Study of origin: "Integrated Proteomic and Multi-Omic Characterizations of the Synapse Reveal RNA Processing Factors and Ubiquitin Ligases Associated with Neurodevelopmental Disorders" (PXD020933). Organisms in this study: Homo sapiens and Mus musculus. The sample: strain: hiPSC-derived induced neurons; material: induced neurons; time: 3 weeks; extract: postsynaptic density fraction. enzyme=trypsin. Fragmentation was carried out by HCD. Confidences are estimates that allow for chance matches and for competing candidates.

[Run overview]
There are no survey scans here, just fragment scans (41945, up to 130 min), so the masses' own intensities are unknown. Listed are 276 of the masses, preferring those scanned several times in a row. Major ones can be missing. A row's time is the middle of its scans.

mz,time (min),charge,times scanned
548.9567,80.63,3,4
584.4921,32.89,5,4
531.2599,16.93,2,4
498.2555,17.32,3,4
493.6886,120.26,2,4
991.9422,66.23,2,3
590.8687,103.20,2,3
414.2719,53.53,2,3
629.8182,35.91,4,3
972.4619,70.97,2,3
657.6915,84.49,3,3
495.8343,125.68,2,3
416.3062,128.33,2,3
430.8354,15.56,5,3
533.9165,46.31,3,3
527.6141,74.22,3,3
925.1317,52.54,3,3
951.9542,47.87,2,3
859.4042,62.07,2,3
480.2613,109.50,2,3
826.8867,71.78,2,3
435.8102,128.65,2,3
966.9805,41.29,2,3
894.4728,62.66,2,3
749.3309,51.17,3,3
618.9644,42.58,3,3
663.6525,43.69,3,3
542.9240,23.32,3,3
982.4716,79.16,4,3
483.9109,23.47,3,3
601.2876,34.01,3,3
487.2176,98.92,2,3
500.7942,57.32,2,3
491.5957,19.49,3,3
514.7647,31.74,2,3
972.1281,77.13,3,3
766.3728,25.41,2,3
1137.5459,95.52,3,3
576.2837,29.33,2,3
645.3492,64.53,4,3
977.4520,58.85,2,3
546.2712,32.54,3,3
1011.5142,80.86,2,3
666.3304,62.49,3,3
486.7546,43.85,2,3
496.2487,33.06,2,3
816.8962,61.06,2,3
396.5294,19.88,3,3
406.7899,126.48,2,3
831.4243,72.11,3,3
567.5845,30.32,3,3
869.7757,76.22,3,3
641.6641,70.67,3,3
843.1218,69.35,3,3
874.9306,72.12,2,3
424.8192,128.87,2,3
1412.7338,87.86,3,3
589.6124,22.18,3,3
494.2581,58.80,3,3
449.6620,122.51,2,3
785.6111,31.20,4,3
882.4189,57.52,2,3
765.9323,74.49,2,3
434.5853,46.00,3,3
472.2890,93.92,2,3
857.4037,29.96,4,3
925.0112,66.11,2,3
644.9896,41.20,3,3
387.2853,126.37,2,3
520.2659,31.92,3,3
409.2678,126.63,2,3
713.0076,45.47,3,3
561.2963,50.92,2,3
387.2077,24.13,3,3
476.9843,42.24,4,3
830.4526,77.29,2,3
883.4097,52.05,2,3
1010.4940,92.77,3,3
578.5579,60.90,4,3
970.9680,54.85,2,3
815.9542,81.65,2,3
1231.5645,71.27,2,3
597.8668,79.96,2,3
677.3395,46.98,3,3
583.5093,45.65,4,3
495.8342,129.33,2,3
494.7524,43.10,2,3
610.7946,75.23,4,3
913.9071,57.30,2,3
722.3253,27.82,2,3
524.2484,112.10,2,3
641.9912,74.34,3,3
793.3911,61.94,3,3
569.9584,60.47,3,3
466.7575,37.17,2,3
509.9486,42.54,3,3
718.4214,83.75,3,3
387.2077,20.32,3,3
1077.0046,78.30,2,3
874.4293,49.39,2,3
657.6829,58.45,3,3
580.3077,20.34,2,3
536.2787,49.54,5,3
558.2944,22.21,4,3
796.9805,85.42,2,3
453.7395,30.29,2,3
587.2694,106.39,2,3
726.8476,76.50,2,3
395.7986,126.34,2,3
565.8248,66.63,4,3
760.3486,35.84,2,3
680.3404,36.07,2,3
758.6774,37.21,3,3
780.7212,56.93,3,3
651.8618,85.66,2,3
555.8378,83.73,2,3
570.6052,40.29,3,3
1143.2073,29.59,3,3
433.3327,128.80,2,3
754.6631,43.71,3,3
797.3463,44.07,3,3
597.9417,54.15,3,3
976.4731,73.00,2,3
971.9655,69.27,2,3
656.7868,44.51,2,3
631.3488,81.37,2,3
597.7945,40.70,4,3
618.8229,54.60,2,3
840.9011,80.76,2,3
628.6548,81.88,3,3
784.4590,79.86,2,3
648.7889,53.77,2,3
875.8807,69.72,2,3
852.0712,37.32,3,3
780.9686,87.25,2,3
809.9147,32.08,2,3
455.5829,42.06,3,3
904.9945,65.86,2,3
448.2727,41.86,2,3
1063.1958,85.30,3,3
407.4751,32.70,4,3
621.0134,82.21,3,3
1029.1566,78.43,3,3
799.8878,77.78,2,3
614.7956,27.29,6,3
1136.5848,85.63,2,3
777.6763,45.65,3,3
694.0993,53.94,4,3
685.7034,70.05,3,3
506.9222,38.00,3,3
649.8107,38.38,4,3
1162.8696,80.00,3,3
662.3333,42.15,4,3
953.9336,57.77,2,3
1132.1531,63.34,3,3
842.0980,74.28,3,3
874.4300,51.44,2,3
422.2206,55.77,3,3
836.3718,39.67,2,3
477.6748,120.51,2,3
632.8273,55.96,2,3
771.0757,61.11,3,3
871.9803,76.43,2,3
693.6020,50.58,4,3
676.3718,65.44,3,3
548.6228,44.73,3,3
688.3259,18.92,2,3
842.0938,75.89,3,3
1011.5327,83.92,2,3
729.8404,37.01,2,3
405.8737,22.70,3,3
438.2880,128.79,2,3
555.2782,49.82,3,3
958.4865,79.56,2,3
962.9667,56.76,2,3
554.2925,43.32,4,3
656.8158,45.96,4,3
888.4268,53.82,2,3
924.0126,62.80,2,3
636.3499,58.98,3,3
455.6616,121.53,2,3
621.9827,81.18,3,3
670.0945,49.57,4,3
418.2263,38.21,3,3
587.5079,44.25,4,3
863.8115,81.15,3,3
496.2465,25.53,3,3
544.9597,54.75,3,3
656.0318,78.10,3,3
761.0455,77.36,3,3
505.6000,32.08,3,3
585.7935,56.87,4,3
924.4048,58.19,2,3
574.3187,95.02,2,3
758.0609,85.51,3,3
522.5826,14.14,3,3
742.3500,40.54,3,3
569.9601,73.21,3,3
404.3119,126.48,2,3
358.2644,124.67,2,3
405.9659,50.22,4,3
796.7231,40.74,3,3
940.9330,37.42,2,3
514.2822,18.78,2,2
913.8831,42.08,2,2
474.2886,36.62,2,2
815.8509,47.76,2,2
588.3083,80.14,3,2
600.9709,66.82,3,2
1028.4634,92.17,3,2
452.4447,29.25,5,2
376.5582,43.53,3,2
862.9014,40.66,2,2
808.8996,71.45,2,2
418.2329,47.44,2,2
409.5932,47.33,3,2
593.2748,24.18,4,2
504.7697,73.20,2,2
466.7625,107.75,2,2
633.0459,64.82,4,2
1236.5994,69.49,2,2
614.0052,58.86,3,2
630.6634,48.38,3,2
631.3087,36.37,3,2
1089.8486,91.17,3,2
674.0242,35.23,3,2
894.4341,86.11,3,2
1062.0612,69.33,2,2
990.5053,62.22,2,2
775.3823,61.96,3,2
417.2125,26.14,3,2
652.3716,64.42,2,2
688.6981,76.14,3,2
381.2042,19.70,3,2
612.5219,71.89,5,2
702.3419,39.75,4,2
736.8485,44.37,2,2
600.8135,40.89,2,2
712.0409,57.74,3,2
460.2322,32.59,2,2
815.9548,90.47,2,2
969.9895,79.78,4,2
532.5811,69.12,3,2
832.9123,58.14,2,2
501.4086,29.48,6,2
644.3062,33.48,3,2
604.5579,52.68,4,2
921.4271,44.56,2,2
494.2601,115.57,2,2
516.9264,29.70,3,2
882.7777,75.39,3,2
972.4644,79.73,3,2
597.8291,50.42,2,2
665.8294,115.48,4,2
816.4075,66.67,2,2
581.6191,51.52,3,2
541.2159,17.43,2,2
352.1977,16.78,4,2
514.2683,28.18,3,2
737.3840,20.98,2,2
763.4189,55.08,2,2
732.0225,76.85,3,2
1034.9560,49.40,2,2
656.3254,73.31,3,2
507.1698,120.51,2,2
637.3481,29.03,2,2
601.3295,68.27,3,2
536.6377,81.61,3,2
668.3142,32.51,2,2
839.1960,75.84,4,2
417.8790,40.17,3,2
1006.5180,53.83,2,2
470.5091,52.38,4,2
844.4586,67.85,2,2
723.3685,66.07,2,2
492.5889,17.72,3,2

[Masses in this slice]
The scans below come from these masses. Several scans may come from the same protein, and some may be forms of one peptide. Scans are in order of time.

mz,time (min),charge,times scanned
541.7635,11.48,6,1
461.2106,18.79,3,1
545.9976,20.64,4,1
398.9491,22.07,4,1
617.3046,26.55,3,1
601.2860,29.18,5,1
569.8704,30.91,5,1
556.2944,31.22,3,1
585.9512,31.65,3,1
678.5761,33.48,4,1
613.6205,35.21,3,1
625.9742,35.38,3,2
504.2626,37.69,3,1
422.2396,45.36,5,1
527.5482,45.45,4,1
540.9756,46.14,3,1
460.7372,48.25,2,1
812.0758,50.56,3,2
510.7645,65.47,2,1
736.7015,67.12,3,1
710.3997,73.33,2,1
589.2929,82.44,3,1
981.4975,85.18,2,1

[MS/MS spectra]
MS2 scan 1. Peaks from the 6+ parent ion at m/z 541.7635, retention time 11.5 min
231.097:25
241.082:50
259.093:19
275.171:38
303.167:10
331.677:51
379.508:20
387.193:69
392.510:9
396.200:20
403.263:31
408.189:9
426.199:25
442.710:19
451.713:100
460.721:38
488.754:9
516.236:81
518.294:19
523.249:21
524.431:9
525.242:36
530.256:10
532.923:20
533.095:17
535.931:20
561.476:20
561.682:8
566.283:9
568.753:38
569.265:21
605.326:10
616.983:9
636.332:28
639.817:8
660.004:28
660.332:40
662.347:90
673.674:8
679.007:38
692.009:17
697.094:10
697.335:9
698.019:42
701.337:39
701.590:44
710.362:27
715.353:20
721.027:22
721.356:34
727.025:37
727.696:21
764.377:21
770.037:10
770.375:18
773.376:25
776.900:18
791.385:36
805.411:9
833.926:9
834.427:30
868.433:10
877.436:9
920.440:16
Best candidate: no confident match

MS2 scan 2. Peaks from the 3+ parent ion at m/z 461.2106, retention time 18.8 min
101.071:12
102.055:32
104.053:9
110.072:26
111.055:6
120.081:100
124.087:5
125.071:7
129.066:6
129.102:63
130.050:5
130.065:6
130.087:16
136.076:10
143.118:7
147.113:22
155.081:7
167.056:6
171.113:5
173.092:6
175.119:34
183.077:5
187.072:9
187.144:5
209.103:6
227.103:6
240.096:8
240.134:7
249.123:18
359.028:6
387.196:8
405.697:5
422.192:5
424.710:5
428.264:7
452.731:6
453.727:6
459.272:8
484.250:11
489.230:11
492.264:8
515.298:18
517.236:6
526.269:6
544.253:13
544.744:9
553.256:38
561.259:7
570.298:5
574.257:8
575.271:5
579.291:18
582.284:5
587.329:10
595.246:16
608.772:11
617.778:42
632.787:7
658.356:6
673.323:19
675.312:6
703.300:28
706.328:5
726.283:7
Best candidate: FEQERMEQER (secure)
Fragment matches:
120.081: immonium F
617.778: y(9)^2
553.256: y(8)^2
175.119: y(1)
102.055: immonium E
249.123: a(2)
595.246: b(9)-H2O^2
544.253: y(8)-H2O^2
101.071: immonium Q
489.230: y(7)^2
608.772: y(9)-H2O^2
104.053: immonium M
544.744: y(8)-NH3^2
561.259: y(4)
424.710: y(6)^2

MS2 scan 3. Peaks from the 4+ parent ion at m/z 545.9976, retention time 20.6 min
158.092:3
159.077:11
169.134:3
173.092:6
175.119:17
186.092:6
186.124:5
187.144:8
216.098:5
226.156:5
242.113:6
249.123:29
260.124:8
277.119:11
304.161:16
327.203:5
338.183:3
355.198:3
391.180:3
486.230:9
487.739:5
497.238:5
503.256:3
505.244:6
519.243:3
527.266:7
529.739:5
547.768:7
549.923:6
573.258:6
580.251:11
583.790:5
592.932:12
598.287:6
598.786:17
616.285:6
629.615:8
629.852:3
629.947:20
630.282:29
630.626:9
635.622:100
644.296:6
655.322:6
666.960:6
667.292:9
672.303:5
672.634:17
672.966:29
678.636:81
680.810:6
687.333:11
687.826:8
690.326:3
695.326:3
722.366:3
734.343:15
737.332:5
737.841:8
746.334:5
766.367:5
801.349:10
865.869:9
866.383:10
Best candidate: FEQERMEQERQEQEER (secure)
Fragment matches:
635.622: y(14)^3
678.636: y(15)^3
249.123: a(2)
175.119: y(1)
304.161: y(2)
592.932: y(13)^3
277.119: b(2)
801.349: y(6)-NH3
866.383: b(13)-NH3^2
865.869: b(13)-H2O^2
616.285: y(9)^2
549.923: y(12)^3
680.810: y(10)^2
487.739: y(7)^2
672.303: b(5)-H2O
746.334: b(11)^2
737.332: b(11)-H2O^2
690.326: b(5)
158.092: y(1)-NH3

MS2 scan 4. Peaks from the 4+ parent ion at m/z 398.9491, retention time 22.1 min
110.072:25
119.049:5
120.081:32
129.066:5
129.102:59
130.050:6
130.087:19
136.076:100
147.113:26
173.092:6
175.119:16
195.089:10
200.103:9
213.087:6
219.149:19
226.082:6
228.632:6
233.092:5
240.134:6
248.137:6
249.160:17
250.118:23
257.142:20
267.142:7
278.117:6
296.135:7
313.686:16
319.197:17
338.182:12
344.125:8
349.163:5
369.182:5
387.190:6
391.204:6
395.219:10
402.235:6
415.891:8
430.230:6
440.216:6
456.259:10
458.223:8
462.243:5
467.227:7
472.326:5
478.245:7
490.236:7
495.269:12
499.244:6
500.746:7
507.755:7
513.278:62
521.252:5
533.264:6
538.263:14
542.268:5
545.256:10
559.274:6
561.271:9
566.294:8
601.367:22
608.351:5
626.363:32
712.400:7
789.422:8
Best candidate: MKETAENYLGHTAK (secure)
Fragment matches:
136.076: immonium Y
513.278: y(5)
129.102: y(1)-H2O
626.363: y(6)
147.113: y(1)
110.072: immonium H
257.142: y(5)^2
130.087: y(1)-NH3
319.197: y(3)
313.686: y(6)^2
495.269: y(5)-H2O
395.219: y(7)^2
456.259: y(4)
195.089: int GH
561.271: b(5)
789.422: y(7)
490.236: b(4)
296.135: int GHT
507.755: y(9)-H2O^2
173.092: int TA
430.230: int KETA
228.632: y(4)^2
248.137: y(5)-H2O^2
608.351: y(6)-H2O

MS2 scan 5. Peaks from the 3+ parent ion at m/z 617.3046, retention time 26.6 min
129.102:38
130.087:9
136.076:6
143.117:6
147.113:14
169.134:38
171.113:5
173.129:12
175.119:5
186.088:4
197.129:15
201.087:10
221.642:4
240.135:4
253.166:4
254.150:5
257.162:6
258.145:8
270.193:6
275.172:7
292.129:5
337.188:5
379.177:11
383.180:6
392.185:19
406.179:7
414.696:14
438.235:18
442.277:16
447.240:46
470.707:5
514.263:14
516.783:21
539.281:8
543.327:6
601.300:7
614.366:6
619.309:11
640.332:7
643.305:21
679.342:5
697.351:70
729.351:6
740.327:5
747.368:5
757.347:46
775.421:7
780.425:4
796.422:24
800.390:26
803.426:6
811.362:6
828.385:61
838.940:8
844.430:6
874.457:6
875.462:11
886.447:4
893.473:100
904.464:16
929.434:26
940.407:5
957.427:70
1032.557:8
Best candidate: LREDENAEPVGTTYQK (secure)
Fragment matches:
893.473: y(8)
957.427: b(8)
697.351: y(6)
828.385: b(7)
757.347: b(6)
447.240: y(8)^2
129.102: y(1)-H2O
169.134: int PV-CO
800.390: a(7)
929.434: a(8)
796.422: y(7)
643.305: b(5)
438.235: y(3)
197.129: int PV
414.696: b(7)^2
514.263: b(4)
147.113: y(1)
379.177: b(6)^2
875.462: y(8)-H2O
619.309: int PVGTTY
201.087: int AE
130.087: y(1)-NH3
539.281: y(4)
258.145: y(2)-NH3
406.179: b(7)-NH3^2
275.172: y(2)
640.332: y(5)
136.076: immonium Y
270.193: b(2)
811.362: b(7)-NH3
257.162: y(2)-H2O
729.351: a(6)
740.327: b(6)-NH3
470.707: b(8)-NH3^2
254.150: int PVG
679.342: y(6)-H2O
940.407: b(8)-NH3
292.129: int YQ
253.166: b(2)-NH3
186.088: int NA

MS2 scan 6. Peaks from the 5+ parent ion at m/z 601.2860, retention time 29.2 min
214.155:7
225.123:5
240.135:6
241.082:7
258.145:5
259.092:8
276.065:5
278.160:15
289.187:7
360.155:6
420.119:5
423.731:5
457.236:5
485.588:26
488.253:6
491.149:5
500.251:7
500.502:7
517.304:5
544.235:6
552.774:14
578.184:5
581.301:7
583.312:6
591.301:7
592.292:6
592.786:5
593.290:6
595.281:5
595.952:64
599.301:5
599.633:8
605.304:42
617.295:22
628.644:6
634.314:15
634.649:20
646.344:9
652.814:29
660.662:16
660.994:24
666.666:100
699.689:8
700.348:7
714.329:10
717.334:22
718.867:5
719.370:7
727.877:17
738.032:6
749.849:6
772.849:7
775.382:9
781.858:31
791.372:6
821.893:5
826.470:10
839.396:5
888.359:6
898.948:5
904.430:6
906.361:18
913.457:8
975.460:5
Best candidate: VASASAGSC(cam)DVPSPFN(deam)HRPGSHLDSHRR (favoured) / VASASAGSC(cam)DVPSPFNHRPGSHLDSHRR via the M+1 peak (outside chance)
Fragment matches for the leading candidate:
666.666: y(17)^3
605.304: y(15)^3
485.588: y(12)^3
634.649: y(16)^3 13C
906.361: b(10)
727.877: y(12)^2
634.314: y(16)^3
278.160: y(4)^2
699.689: y(18)^3
719.370: y(12)-NH3^2
581.301: y(10)^2
240.135: b(3)-H2O
791.372: y(20)^3
888.359: b(10)-H2O
738.032: y(19)^3
360.155: int PFN(deam)
420.119: int GSC(cam)D
718.867: y(12)-H2O^2
898.948: y(15)-NH3^2
839.396: y(22)^3
258.145: b(3)

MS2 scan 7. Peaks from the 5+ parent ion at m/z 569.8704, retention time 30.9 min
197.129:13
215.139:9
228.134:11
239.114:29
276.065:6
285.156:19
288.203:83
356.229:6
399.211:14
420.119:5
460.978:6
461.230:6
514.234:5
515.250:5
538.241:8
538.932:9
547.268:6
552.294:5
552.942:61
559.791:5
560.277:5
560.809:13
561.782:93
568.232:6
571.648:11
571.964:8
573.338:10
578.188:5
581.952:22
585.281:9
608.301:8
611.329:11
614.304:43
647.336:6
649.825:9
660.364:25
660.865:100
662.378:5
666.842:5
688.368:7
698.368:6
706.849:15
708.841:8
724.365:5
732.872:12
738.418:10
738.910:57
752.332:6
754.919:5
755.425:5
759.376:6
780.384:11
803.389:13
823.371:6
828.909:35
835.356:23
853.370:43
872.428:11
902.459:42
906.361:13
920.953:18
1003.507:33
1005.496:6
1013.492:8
Best candidate: VASASAGSC(cam)DVPSPFNHRPGSHLDSHR (probable)
Fragment matches:
552.942: y(14)^3
614.304: y(16)^3
828.909: y(14)^2
581.952: y(15)^3
920.953: y(16)^2
706.849: y(12)^2
399.211: y(3)
906.361: b(10)
780.384: y(13)^2
872.428: y(15)^2
649.825: y(11)^2
1005.496: y(9)
420.119: int GSC(cam)D
514.234: y(4)

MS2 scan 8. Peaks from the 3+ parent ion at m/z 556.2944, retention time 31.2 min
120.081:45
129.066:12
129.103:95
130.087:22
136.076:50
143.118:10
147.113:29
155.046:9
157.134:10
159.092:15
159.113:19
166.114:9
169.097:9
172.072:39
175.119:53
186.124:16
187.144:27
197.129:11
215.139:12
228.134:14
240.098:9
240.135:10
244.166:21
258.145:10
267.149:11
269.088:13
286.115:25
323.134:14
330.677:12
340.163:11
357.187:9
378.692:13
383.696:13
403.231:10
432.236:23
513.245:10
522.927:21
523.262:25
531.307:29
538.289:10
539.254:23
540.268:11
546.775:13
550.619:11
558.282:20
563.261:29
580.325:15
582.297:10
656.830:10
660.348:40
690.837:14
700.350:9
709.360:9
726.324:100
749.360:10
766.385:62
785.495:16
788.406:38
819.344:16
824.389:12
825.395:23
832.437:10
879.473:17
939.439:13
Best candidate: RFQVEQIGENKYR (secure)
Fragment matches:
766.385: y(6)
175.119: y(1)
136.076: immonium Y
120.081: immonium F
660.348: b(5)
788.406: b(6)
531.307: b(4)
432.236: b(3)
879.473: y(7)
580.325: y(4)
383.696: y(6)^2
330.677: b(5)^2
550.619: precursor-NH3^3
749.360: y(6)-NH3
709.360: y(5)

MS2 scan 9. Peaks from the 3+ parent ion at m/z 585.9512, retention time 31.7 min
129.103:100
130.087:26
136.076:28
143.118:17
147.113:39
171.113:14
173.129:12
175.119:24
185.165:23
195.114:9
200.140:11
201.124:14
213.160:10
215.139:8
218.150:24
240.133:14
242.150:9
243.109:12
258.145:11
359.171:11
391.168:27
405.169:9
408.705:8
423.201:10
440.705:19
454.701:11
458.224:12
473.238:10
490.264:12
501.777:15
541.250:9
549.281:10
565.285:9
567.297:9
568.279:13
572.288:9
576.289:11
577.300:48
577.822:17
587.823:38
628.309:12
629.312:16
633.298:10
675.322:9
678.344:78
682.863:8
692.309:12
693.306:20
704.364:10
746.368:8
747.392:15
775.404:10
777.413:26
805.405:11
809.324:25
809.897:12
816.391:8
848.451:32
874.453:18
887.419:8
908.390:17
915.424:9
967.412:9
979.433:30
Best candidate: M(ox)DENRFVAVTSSNAAK (secure)
Fragment matches:
129.103: y(1)-H2O
678.344: y(7)
577.300: y(6)
147.113: y(1)
848.451: y(9)
979.433: b(8)
130.087: y(1)-NH3
777.413: y(8)
809.324: b(6)
218.150: y(2)
908.390: b(7)
747.392: y(14)^2
201.124: y(2)-NH3
490.264: y(5)
200.140: y(2)-H2O
454.701: b(7)^2
473.238: y(5)-NH3
405.169: b(6)^2
682.863: y(13)^2

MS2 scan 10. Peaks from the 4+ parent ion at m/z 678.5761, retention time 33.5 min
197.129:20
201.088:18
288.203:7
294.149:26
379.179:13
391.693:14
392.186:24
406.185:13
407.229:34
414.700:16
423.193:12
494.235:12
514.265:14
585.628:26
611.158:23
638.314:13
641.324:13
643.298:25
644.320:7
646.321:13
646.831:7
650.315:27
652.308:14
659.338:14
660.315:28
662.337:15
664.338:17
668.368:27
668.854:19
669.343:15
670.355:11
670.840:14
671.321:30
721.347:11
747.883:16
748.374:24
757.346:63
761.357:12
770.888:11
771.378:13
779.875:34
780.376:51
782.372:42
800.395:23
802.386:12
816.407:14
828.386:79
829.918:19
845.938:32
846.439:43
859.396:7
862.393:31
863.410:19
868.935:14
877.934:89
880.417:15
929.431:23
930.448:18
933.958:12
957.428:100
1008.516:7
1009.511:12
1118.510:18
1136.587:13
Compared with scan 5, this peptide measures about 861.38 Da heavier. Recurring here: scan 5's b(4), b(5), b(6), b(6)^2, b(7), b(7)^2 and b(8). Moved by the same mass, divided by the ion's charge: scan 5's y(1) to 1008.516 (y(9) here), y(8)^2 to 877.934 (y(16)^2 here).
Best candidate: LREDENAEPVGTTYQKTDAAVEM(ox)K (secure)
Fragment matches:
957.428: b(8)
877.934: y(16)^2
828.386: b(7)
757.346: b(6)
780.376: y(14)^2 13C
846.439: y(16)-CH4SO^2 13C
779.875: y(14)^2
845.938: y(16)-CH4SO^2
862.393: y(8)-H2O
650.315: y(11)^2
585.628: y(16)^3
294.149: y(2)
643.298: b(5)
800.395: a(7)
929.431: a(8)
197.129: int PV
201.088: int AE
664.338: y(6)
414.700: b(7)^2
880.417: y(8)
514.265: b(4)
868.935: y(16)-H2O^2
816.407: y(8)-CH4SO
652.308: y(18)^3
379.179: b(6)^2
646.321: y(6)-H2O
406.185: b(7)-NH3^2
761.357: y(7)-H2O
423.193: y(3)
933.958: y(17)-NH3^2
1008.516: y(9)

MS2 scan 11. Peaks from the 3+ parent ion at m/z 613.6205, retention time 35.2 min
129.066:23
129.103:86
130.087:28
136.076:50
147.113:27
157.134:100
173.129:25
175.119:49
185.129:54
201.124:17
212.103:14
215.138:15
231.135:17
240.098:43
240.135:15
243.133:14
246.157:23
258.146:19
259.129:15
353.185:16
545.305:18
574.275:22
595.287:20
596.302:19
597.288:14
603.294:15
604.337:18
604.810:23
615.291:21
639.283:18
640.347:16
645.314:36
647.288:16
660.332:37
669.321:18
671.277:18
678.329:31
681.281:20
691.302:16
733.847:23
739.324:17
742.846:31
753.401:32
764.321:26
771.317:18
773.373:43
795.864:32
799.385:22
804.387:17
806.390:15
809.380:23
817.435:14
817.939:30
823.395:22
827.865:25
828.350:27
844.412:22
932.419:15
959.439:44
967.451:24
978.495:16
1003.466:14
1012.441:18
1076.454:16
Best candidate: ALIAEHQTFM(ox)EEM(ox)TR (secure)
Fragment matches:
157.134: a(2)
185.129: b(2)
175.119: y(1)
795.864: y(13)-CH4SO^2
764.321: y(6)-CH4SO
827.865: y(13)^2
681.281: y(5)
671.277: y(10)^2
771.317: y(12)^2
1012.441: y(8)-CH4SO
639.283: y(10)-CH4SO^2
739.324: y(12)-CH4SO^2
1076.454: y(8)
212.103: y(3)^2

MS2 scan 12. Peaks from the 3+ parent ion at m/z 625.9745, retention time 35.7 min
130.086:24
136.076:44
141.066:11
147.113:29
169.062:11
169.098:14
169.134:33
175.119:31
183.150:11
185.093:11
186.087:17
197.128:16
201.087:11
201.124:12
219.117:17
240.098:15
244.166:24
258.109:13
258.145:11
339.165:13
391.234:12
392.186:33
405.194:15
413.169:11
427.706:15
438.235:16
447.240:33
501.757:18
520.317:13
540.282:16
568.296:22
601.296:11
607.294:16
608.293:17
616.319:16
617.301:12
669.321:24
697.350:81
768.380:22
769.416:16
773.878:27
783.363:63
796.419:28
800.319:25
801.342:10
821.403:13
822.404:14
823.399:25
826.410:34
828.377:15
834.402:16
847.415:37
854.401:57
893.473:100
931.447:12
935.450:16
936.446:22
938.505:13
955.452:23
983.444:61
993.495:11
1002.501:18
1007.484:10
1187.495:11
Relative to scan 5, the neutral mass is about 26.01 Da heavier. The peaks in common include scan 5's y(1), y(3), y(6), y(7), y(8) and y(8)^2. Moved by the same mass, divided by the ion's charge: that scan's b(4) to 540.282, b(5) to 669.321, b(6) to 783.363, b(6)^2 to 392.186, b(7) to 854.401.
Best candidate: (+26)-LREDENAEPVGTTYQK (favoured)
Fragment matches:
893.473: y(8)
697.350: y(6)
783.363: b(6)
983.444: b(8)
854.401: b(7)
136.076: immonium Y
826.410: a(7)
169.134: int PV-CO
447.240: y(8)^2
392.186: b(6)^2
147.113: y(1)
796.419: y(7)
669.321: b(5)
130.086: y(1)-NH3
955.452: a(8)
186.087: int NA
540.282: b(4)
438.235: y(3)
197.128: int PV
427.706: b(7)^2
201.087: int AE
258.145: y(2)-NH3

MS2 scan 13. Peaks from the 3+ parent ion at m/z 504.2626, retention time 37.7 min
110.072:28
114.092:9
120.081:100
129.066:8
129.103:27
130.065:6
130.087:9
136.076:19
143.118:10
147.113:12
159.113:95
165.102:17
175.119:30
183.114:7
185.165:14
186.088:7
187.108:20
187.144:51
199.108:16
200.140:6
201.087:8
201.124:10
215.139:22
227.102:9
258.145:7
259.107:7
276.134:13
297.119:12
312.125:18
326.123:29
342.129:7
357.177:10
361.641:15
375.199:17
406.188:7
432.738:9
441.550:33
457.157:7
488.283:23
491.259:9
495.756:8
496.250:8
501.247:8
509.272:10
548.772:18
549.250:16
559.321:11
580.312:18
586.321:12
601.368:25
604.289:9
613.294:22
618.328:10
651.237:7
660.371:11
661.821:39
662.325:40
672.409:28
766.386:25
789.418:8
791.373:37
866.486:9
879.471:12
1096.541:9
Compared with scan 8, this peptide measures about 156.10 Da lighter. The peaks in common include scan 8's y(1), y(4), y(6) and y(7). Moved by the same mass: scan 8's b(3) to 276.134 (b(2) here).
Best candidate: FQVEQIGENKYR (secure)
Fragment matches:
120.081: immonium F
175.119: y(1)
766.386: y(6)
136.076: immonium Y
580.312: y(4)
375.199: b(3)
276.134: b(2)
879.471: y(7)
357.177: int QVE
618.328: y(10)^2
495.756: y(8)-NH3^2
259.107: b(2)-NH3

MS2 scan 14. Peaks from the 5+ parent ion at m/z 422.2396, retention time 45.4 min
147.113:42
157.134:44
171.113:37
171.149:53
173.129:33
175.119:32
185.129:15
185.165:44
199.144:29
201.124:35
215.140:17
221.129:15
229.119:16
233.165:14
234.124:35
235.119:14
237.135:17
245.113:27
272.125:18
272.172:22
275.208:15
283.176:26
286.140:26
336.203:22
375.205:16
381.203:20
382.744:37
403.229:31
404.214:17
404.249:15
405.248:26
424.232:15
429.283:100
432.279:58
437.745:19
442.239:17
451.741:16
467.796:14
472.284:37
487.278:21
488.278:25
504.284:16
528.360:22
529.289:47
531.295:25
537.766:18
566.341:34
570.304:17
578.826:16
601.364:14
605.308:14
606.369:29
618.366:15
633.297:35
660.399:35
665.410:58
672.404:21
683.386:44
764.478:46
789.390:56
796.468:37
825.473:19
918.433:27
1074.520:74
Best candidate: GVDRTPYLGDVAVVVHPGKK (secure)
Fragment matches:
429.283: y(4)
1074.520: b(10)
432.279: y(8)^2
665.410: y(6)
789.390: b(7)
764.478: y(7)
147.113: y(1)
382.744: y(7)^2
566.341: y(5)
283.176: int PGK
286.140: int LGD
336.203: int VVH
537.766: b(10)^2
272.125: b(3)
451.741: b(8)^2
275.208: y(2)
467.796: y(9)^2

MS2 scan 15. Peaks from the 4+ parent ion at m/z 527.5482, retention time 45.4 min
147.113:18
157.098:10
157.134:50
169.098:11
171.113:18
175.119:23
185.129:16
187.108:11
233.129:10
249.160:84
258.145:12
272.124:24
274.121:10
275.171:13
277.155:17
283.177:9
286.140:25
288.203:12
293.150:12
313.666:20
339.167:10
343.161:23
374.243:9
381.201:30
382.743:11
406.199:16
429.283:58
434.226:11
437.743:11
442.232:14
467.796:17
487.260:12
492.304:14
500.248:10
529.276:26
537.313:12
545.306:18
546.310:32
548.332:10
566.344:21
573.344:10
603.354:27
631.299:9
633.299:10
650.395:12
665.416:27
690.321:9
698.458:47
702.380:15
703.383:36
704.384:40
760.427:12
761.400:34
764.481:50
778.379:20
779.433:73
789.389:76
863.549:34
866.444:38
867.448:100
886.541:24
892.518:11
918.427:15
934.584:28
Same neutral mass as scan 14, in a different charge state and at about the same time. Shared peaks include that scan's b(7), y(1), y(4), y(5), y(6), y(7), y(7)^2 and y(9)^2.
Best candidate: GVDRTPYLGDVAVVVHPGKK (secure)
Fragment matches:
789.389: b(7)
429.283: y(4)
764.481: y(7)
863.549: y(8)
761.400: a(7)
934.584: y(9)
665.416: y(6)
603.354: y(12)^2
529.276: b(5)
286.140: int LGD
272.124: b(3)
343.161: int GDVA
566.344: y(5)
313.666: b(6)^2
147.113: y(1)
467.796: y(9)^2
382.743: y(7)^2
157.098: b(2)
283.177: int PGK
Probably mixed in: YIEIYVQK, charge 2, m/z 528.29; its peaks: y(2) 275.171, b(2) 277.155, y(3) 374.243, b(3) 406.199, y(6) 779.433, y(7) 892.518

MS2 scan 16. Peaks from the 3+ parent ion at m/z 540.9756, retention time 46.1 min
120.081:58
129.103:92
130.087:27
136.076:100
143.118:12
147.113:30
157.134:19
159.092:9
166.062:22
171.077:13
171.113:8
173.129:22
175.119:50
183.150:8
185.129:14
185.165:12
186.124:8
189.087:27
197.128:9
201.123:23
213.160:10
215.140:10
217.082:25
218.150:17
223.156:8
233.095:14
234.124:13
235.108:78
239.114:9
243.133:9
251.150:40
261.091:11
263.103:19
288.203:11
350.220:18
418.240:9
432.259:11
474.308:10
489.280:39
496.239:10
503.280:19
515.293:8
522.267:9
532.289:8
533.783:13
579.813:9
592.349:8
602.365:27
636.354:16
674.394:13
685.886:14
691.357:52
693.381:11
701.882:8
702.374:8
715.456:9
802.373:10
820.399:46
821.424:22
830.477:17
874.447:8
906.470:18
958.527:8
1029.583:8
Best candidate: IHVLEAQDLIAKDR (secure)
Fragment matches:
175.119: y(1)
251.150: b(2)
489.280: y(4)
602.365: y(5)
503.280: y(13)^3
350.220: b(3)
906.470: b(8)
830.477: y(7)
636.354: y(11)^2
685.886: y(12)^2
418.240: y(3)
715.456: y(6)
579.813: y(10)^2
592.349: b(5)
958.527: y(8)
1029.583: y(9)
515.293: y(9)^2
223.156: a(2)

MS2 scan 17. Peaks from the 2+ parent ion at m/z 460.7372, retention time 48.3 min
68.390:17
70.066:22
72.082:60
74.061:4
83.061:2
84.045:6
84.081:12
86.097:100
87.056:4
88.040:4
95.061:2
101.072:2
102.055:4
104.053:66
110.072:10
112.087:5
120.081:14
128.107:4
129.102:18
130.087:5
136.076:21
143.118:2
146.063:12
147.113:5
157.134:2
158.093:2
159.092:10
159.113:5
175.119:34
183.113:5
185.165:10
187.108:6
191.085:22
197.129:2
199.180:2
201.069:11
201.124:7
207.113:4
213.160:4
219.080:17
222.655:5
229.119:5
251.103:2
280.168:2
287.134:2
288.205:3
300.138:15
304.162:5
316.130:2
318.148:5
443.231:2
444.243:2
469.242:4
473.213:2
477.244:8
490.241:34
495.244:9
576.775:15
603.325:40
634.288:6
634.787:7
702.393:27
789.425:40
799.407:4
Best candidate: MSVIWER (secure)
Fragment matches:
86.097: immonium L/I
104.053: immonium M
72.082: immonium V
789.425: y(6)
603.325: y(4)
490.241: y(3)
175.119: y(1)
702.393: y(5)
191.085: a(2)
219.080: b(2)
300.138: b(3)-H2O
201.069: b(2)-H2O
159.092: immonium W
185.165: int VI-CO
84.045: immonium E-H2O
187.108: int SV
112.087: immonium R-NH3
159.113: int SV-CO
304.162: y(2)
318.148: b(3)
102.055: immonium E
213.160: int VI
316.130: int WE
473.213: y(3)-NH3
287.134: y(2)-NH3
158.093: y(1)-NH3

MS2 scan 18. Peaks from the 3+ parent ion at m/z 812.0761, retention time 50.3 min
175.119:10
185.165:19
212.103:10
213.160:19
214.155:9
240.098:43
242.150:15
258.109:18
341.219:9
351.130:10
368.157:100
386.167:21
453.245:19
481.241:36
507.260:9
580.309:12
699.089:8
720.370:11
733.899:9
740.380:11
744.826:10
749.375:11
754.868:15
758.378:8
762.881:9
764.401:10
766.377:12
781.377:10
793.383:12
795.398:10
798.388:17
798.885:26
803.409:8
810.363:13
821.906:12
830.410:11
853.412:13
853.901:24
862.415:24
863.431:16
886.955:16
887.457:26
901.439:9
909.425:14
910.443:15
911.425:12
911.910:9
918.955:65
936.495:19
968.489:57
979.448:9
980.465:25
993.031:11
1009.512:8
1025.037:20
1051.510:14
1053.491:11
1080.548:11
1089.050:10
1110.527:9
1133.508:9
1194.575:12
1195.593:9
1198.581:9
Best candidate: EQQIVIQSSGGLSKDDIENM(ox)VK (secure)
Fragment matches:
368.157: b(3)-H2O
918.955: y(17)^2
968.489: y(18)^2
240.098: b(2)-H2O
481.241: b(4)-H2O
798.885: y(15)^2 13C
887.457: y(17)-CH4SO^2 13C
862.415: y(16)^2
853.901: y(16)-NH3^2
386.167: b(3)
1025.037: y(19)^2
185.165: int IV-CO
936.495: y(18)-CH4SO^2
213.160: int IV
258.109: b(2)
798.388: y(15)^2
886.955: y(17)-CH4SO^2
910.443: y(17)-NH3^2
242.150: int QI
754.868: y(14)^2
853.412: y(16)-H2O^2
1194.575: y(10)
580.309: b(5)-H2O
1080.548: y(20)-NH3^2
993.031: y(19)-CH4SO^2
830.410: y(16)-CH4SO^2
1089.050: y(20)^2
979.448: y(8)
214.155: int QI-CO
507.260: y(4)
341.219: int QIV

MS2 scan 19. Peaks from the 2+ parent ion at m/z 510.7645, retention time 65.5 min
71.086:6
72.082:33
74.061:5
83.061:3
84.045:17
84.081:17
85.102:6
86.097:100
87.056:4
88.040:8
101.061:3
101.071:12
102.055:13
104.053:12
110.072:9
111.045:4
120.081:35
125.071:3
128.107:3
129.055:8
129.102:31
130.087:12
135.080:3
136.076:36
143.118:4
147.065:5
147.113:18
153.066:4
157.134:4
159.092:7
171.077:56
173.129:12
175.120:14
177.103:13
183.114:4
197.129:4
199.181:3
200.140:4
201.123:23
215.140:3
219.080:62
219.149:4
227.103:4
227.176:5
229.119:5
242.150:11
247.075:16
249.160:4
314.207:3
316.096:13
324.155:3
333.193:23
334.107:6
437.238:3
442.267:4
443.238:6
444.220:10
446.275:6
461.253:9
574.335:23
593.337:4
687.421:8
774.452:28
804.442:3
Best candidate: DMSIIQWK (secure)
Fragment matches:
86.097: immonium L/I
219.080: a(2)
129.102: y(1)-H2O
774.452: y(6)
201.123: int SI
333.193: y(2)
574.335: y(4)
147.113: y(1)
84.081: immonium K-NH3
84.045: immonium Q-NH3
247.075: b(2)
316.096: b(3)-H2O
101.071: immonium Q
104.053: immonium M
173.129: int SI-CO
130.087: y(1)-NH3
242.150: int IQ
461.253: y(3)
687.421: y(5)
88.040: a(1)
159.092: immonium W
334.107: b(3)
443.238: y(3)-H2O
227.176: int II
442.267: int SIIQ
183.114: int SI-H2O
314.207: int SII
199.181: int II-CO

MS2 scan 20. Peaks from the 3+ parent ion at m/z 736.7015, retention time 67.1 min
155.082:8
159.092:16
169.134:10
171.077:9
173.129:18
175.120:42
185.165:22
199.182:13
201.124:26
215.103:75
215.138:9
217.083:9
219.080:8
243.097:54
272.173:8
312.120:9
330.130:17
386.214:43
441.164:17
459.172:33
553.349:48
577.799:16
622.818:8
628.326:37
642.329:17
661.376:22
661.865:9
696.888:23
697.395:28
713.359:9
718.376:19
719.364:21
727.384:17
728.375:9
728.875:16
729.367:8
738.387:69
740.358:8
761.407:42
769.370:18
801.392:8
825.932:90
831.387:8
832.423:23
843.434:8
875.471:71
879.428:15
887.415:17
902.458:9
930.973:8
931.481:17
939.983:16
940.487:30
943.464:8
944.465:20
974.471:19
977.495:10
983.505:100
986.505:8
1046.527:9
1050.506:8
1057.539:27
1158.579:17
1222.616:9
Best candidate: (+26)-SESEVEEAAAIIAQRPDNPR (uncertain)
Fragment matches:
983.505: y(18)^2
825.932: y(15)^2
215.103: a(2)
875.471: y(16)^2
243.097: b(2)
386.214: y(3)
175.120: y(1)
761.407: y(14)^2
459.172: b(4)
940.487: y(17)^2 13C
697.395: y(13)^2 13C
696.888: y(13)^2
661.376: y(12)^2
931.481: y(17)-NH3^2
330.130: b(3)
441.164: b(4)-H2O
939.983: y(17)^2
312.120: b(3)-H2O
217.083: int ES
930.973: y(17)-H2O^2
272.173: y(2)

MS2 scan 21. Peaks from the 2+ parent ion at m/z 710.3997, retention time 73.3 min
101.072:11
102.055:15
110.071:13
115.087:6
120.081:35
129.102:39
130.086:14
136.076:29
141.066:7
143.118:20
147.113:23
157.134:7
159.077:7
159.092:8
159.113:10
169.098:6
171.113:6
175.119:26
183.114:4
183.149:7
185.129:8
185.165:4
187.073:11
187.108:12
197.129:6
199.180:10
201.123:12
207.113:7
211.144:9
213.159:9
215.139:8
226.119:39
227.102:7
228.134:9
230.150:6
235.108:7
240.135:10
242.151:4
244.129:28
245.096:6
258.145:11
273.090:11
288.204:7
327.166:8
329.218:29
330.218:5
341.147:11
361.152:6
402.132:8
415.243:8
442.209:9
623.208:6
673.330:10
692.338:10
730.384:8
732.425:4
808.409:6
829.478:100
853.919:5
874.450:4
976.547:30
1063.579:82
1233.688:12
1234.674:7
Best candidate: VSGISFPTTELLR (secure)
Fragment matches:
829.478: y(7)
1063.579: y(9)
226.119: b(3)-H2O
120.081: immonium F
976.547: y(8)
244.129: b(3)
175.119: y(1)
143.118: int GI-CO
102.055: immonium E
187.108: b(2)
201.123: int IS
1233.688: y(11)
258.145: int SGI
159.113: a(2)
240.135: int SGI-H2O
415.243: y(7)^2
288.204: y(2)
207.113: int SF-CO
235.108: int SF
169.098: b(2)-H2O
171.113: int GI
732.425: y(6)
183.114: int IS-H2O

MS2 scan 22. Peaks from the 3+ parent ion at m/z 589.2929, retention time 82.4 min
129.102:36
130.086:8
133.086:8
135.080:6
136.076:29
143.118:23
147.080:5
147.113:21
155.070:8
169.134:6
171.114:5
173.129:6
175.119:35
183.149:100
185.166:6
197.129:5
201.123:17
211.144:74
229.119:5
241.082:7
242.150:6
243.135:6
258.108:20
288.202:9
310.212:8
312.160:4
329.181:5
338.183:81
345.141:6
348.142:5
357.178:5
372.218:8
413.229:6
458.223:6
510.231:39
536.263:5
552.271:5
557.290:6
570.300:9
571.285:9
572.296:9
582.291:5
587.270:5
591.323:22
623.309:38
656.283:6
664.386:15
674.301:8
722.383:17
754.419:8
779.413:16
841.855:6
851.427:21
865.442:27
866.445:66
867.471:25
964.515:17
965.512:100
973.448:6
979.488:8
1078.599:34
Best candidate: QSELESIQEVLGDYR (secure)
Fragment matches:
338.183: y(2)
510.231: y(4)
623.309: y(5)
175.119: y(1)
136.076: immonium Y
851.427: y(7)
722.383: y(6)
674.301: b(6)
979.488: y(8)
345.141: b(3)
458.223: b(4)
656.283: b(6)-H2O
587.270: b(5)
357.178: int QEV
329.181: int SIQ
312.160: y(5)^2

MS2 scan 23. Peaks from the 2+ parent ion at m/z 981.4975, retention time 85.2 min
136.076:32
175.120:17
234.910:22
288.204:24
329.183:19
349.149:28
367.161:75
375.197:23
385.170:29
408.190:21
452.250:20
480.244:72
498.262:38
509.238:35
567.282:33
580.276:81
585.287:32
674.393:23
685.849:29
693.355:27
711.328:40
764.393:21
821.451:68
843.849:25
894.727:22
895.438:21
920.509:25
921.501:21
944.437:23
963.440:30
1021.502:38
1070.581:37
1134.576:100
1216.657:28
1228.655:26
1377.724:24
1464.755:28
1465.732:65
Best candidate: (pyro)-QVSSLSSGVIQEALATNM(ox)K (secure)
Fragment matches:
1134.576: y(10)
580.276: y(5)
367.161: b(4)-H2O
480.244: b(5)-H2O
711.328: b(8)-H2O
1021.502: y(9)
498.262: b(5)
1070.581: y(10)-CH4SO
509.238: y(4)
567.282: b(6)-H2O
585.287: b(6)
385.170: b(4)
1464.755: y(14)
693.355: y(6)
1377.724: y(13)
408.190: y(3)
764.393: y(7)

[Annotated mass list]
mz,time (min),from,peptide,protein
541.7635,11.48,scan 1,no label,-
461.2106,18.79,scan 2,FEQERMEQER,DBN1
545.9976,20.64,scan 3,FEQERMEQERQEQEER,DBN1
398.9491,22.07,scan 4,MKETAENYLGHTAK,HSPA9
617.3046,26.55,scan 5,LREDENAEPVGTTYQK,DBN1
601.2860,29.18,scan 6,VASASAGSC(cam)DVPSPFN(deam)HRPGSHLDSHRR (uncertain),"DBN1, if the peptide is right"
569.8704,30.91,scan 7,VASASAGSC(cam)DVPSPFNHRPGSHLDSHR,DBN1
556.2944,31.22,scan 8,RFQVEQIGENKYR,MACF1
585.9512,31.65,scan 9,M(ox)DENRFVAVTSSNAAK,DPYSL5
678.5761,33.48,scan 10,LREDENAEPVGTTYQKTDAAVEM(ox)K,DBN1
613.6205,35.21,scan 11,ALIAEHQTFM(ox)EEM(ox)TR,MACF1 (or a close relative)
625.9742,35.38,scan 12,(+26)-LREDENAEPVGTTYQK (uncertain),"DBN1, if the peptide is right"
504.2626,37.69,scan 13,FQVEQIGENKYR,MACF1
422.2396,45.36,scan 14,GVDRTPYLGDVAVVVHPGKK,DPYSL5
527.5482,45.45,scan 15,GVDRTPYLGDVAVVVHPGKK,DPYSL5
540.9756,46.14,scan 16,IHVLEAQDLIAKDR,ESYT1
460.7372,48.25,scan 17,MSVIWER,DPYSL5
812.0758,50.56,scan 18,EQQIVIQSSGGLSKDDIENM(ox)VK,HSPA9
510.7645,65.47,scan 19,DMSIIQWK,EML4
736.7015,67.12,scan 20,(+26)-SESEVEEAAAIIAQRPDNPR (uncertain),"DBN1, if the peptide is right"
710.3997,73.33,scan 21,VSGISFPTTELLR,TARS2
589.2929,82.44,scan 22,QSELESIQEVLGDYR,MACF1
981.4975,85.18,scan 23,(pyro)-QVSSLSSGVIQEALATNM(ox)K,MACF1

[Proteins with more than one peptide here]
- Scans 2, 3, 5, 7 and 10: 5 peptides of Drebrin (DBN1, Q16643). These scans cover residues 150-173, 206-221 and 300-326 of its 649 residues. Scans 6, 12 and 20 may belong here too.
- Scans 4 and 18: 2 peptides of Stress-70 protein, mitochondrial (HSPA9, P38646). These scans cover residues 174-187 and 542-563 of its 679 residues.
- Scans 8, 11, 13, 22 and 23: 5 peptides of Microtubule-actin cross-linking factor 1, isoforms 1/2/3/4/5 (MACF1, Q9UPN3). These scans cover residues 1267-1281, 4139-4157, 6918-6932 and 7138-7150 of its 7388 residues. 1 of the peptides could also come from a close relative.
- Scans 9, 14, 15 and 17: 3 peptides of Dihydropyrimidinase-related protein 5 (DPYSL5, Q9BPU6). These scans cover residues 355-361, 368-383 and 486-505 of its 564 residues.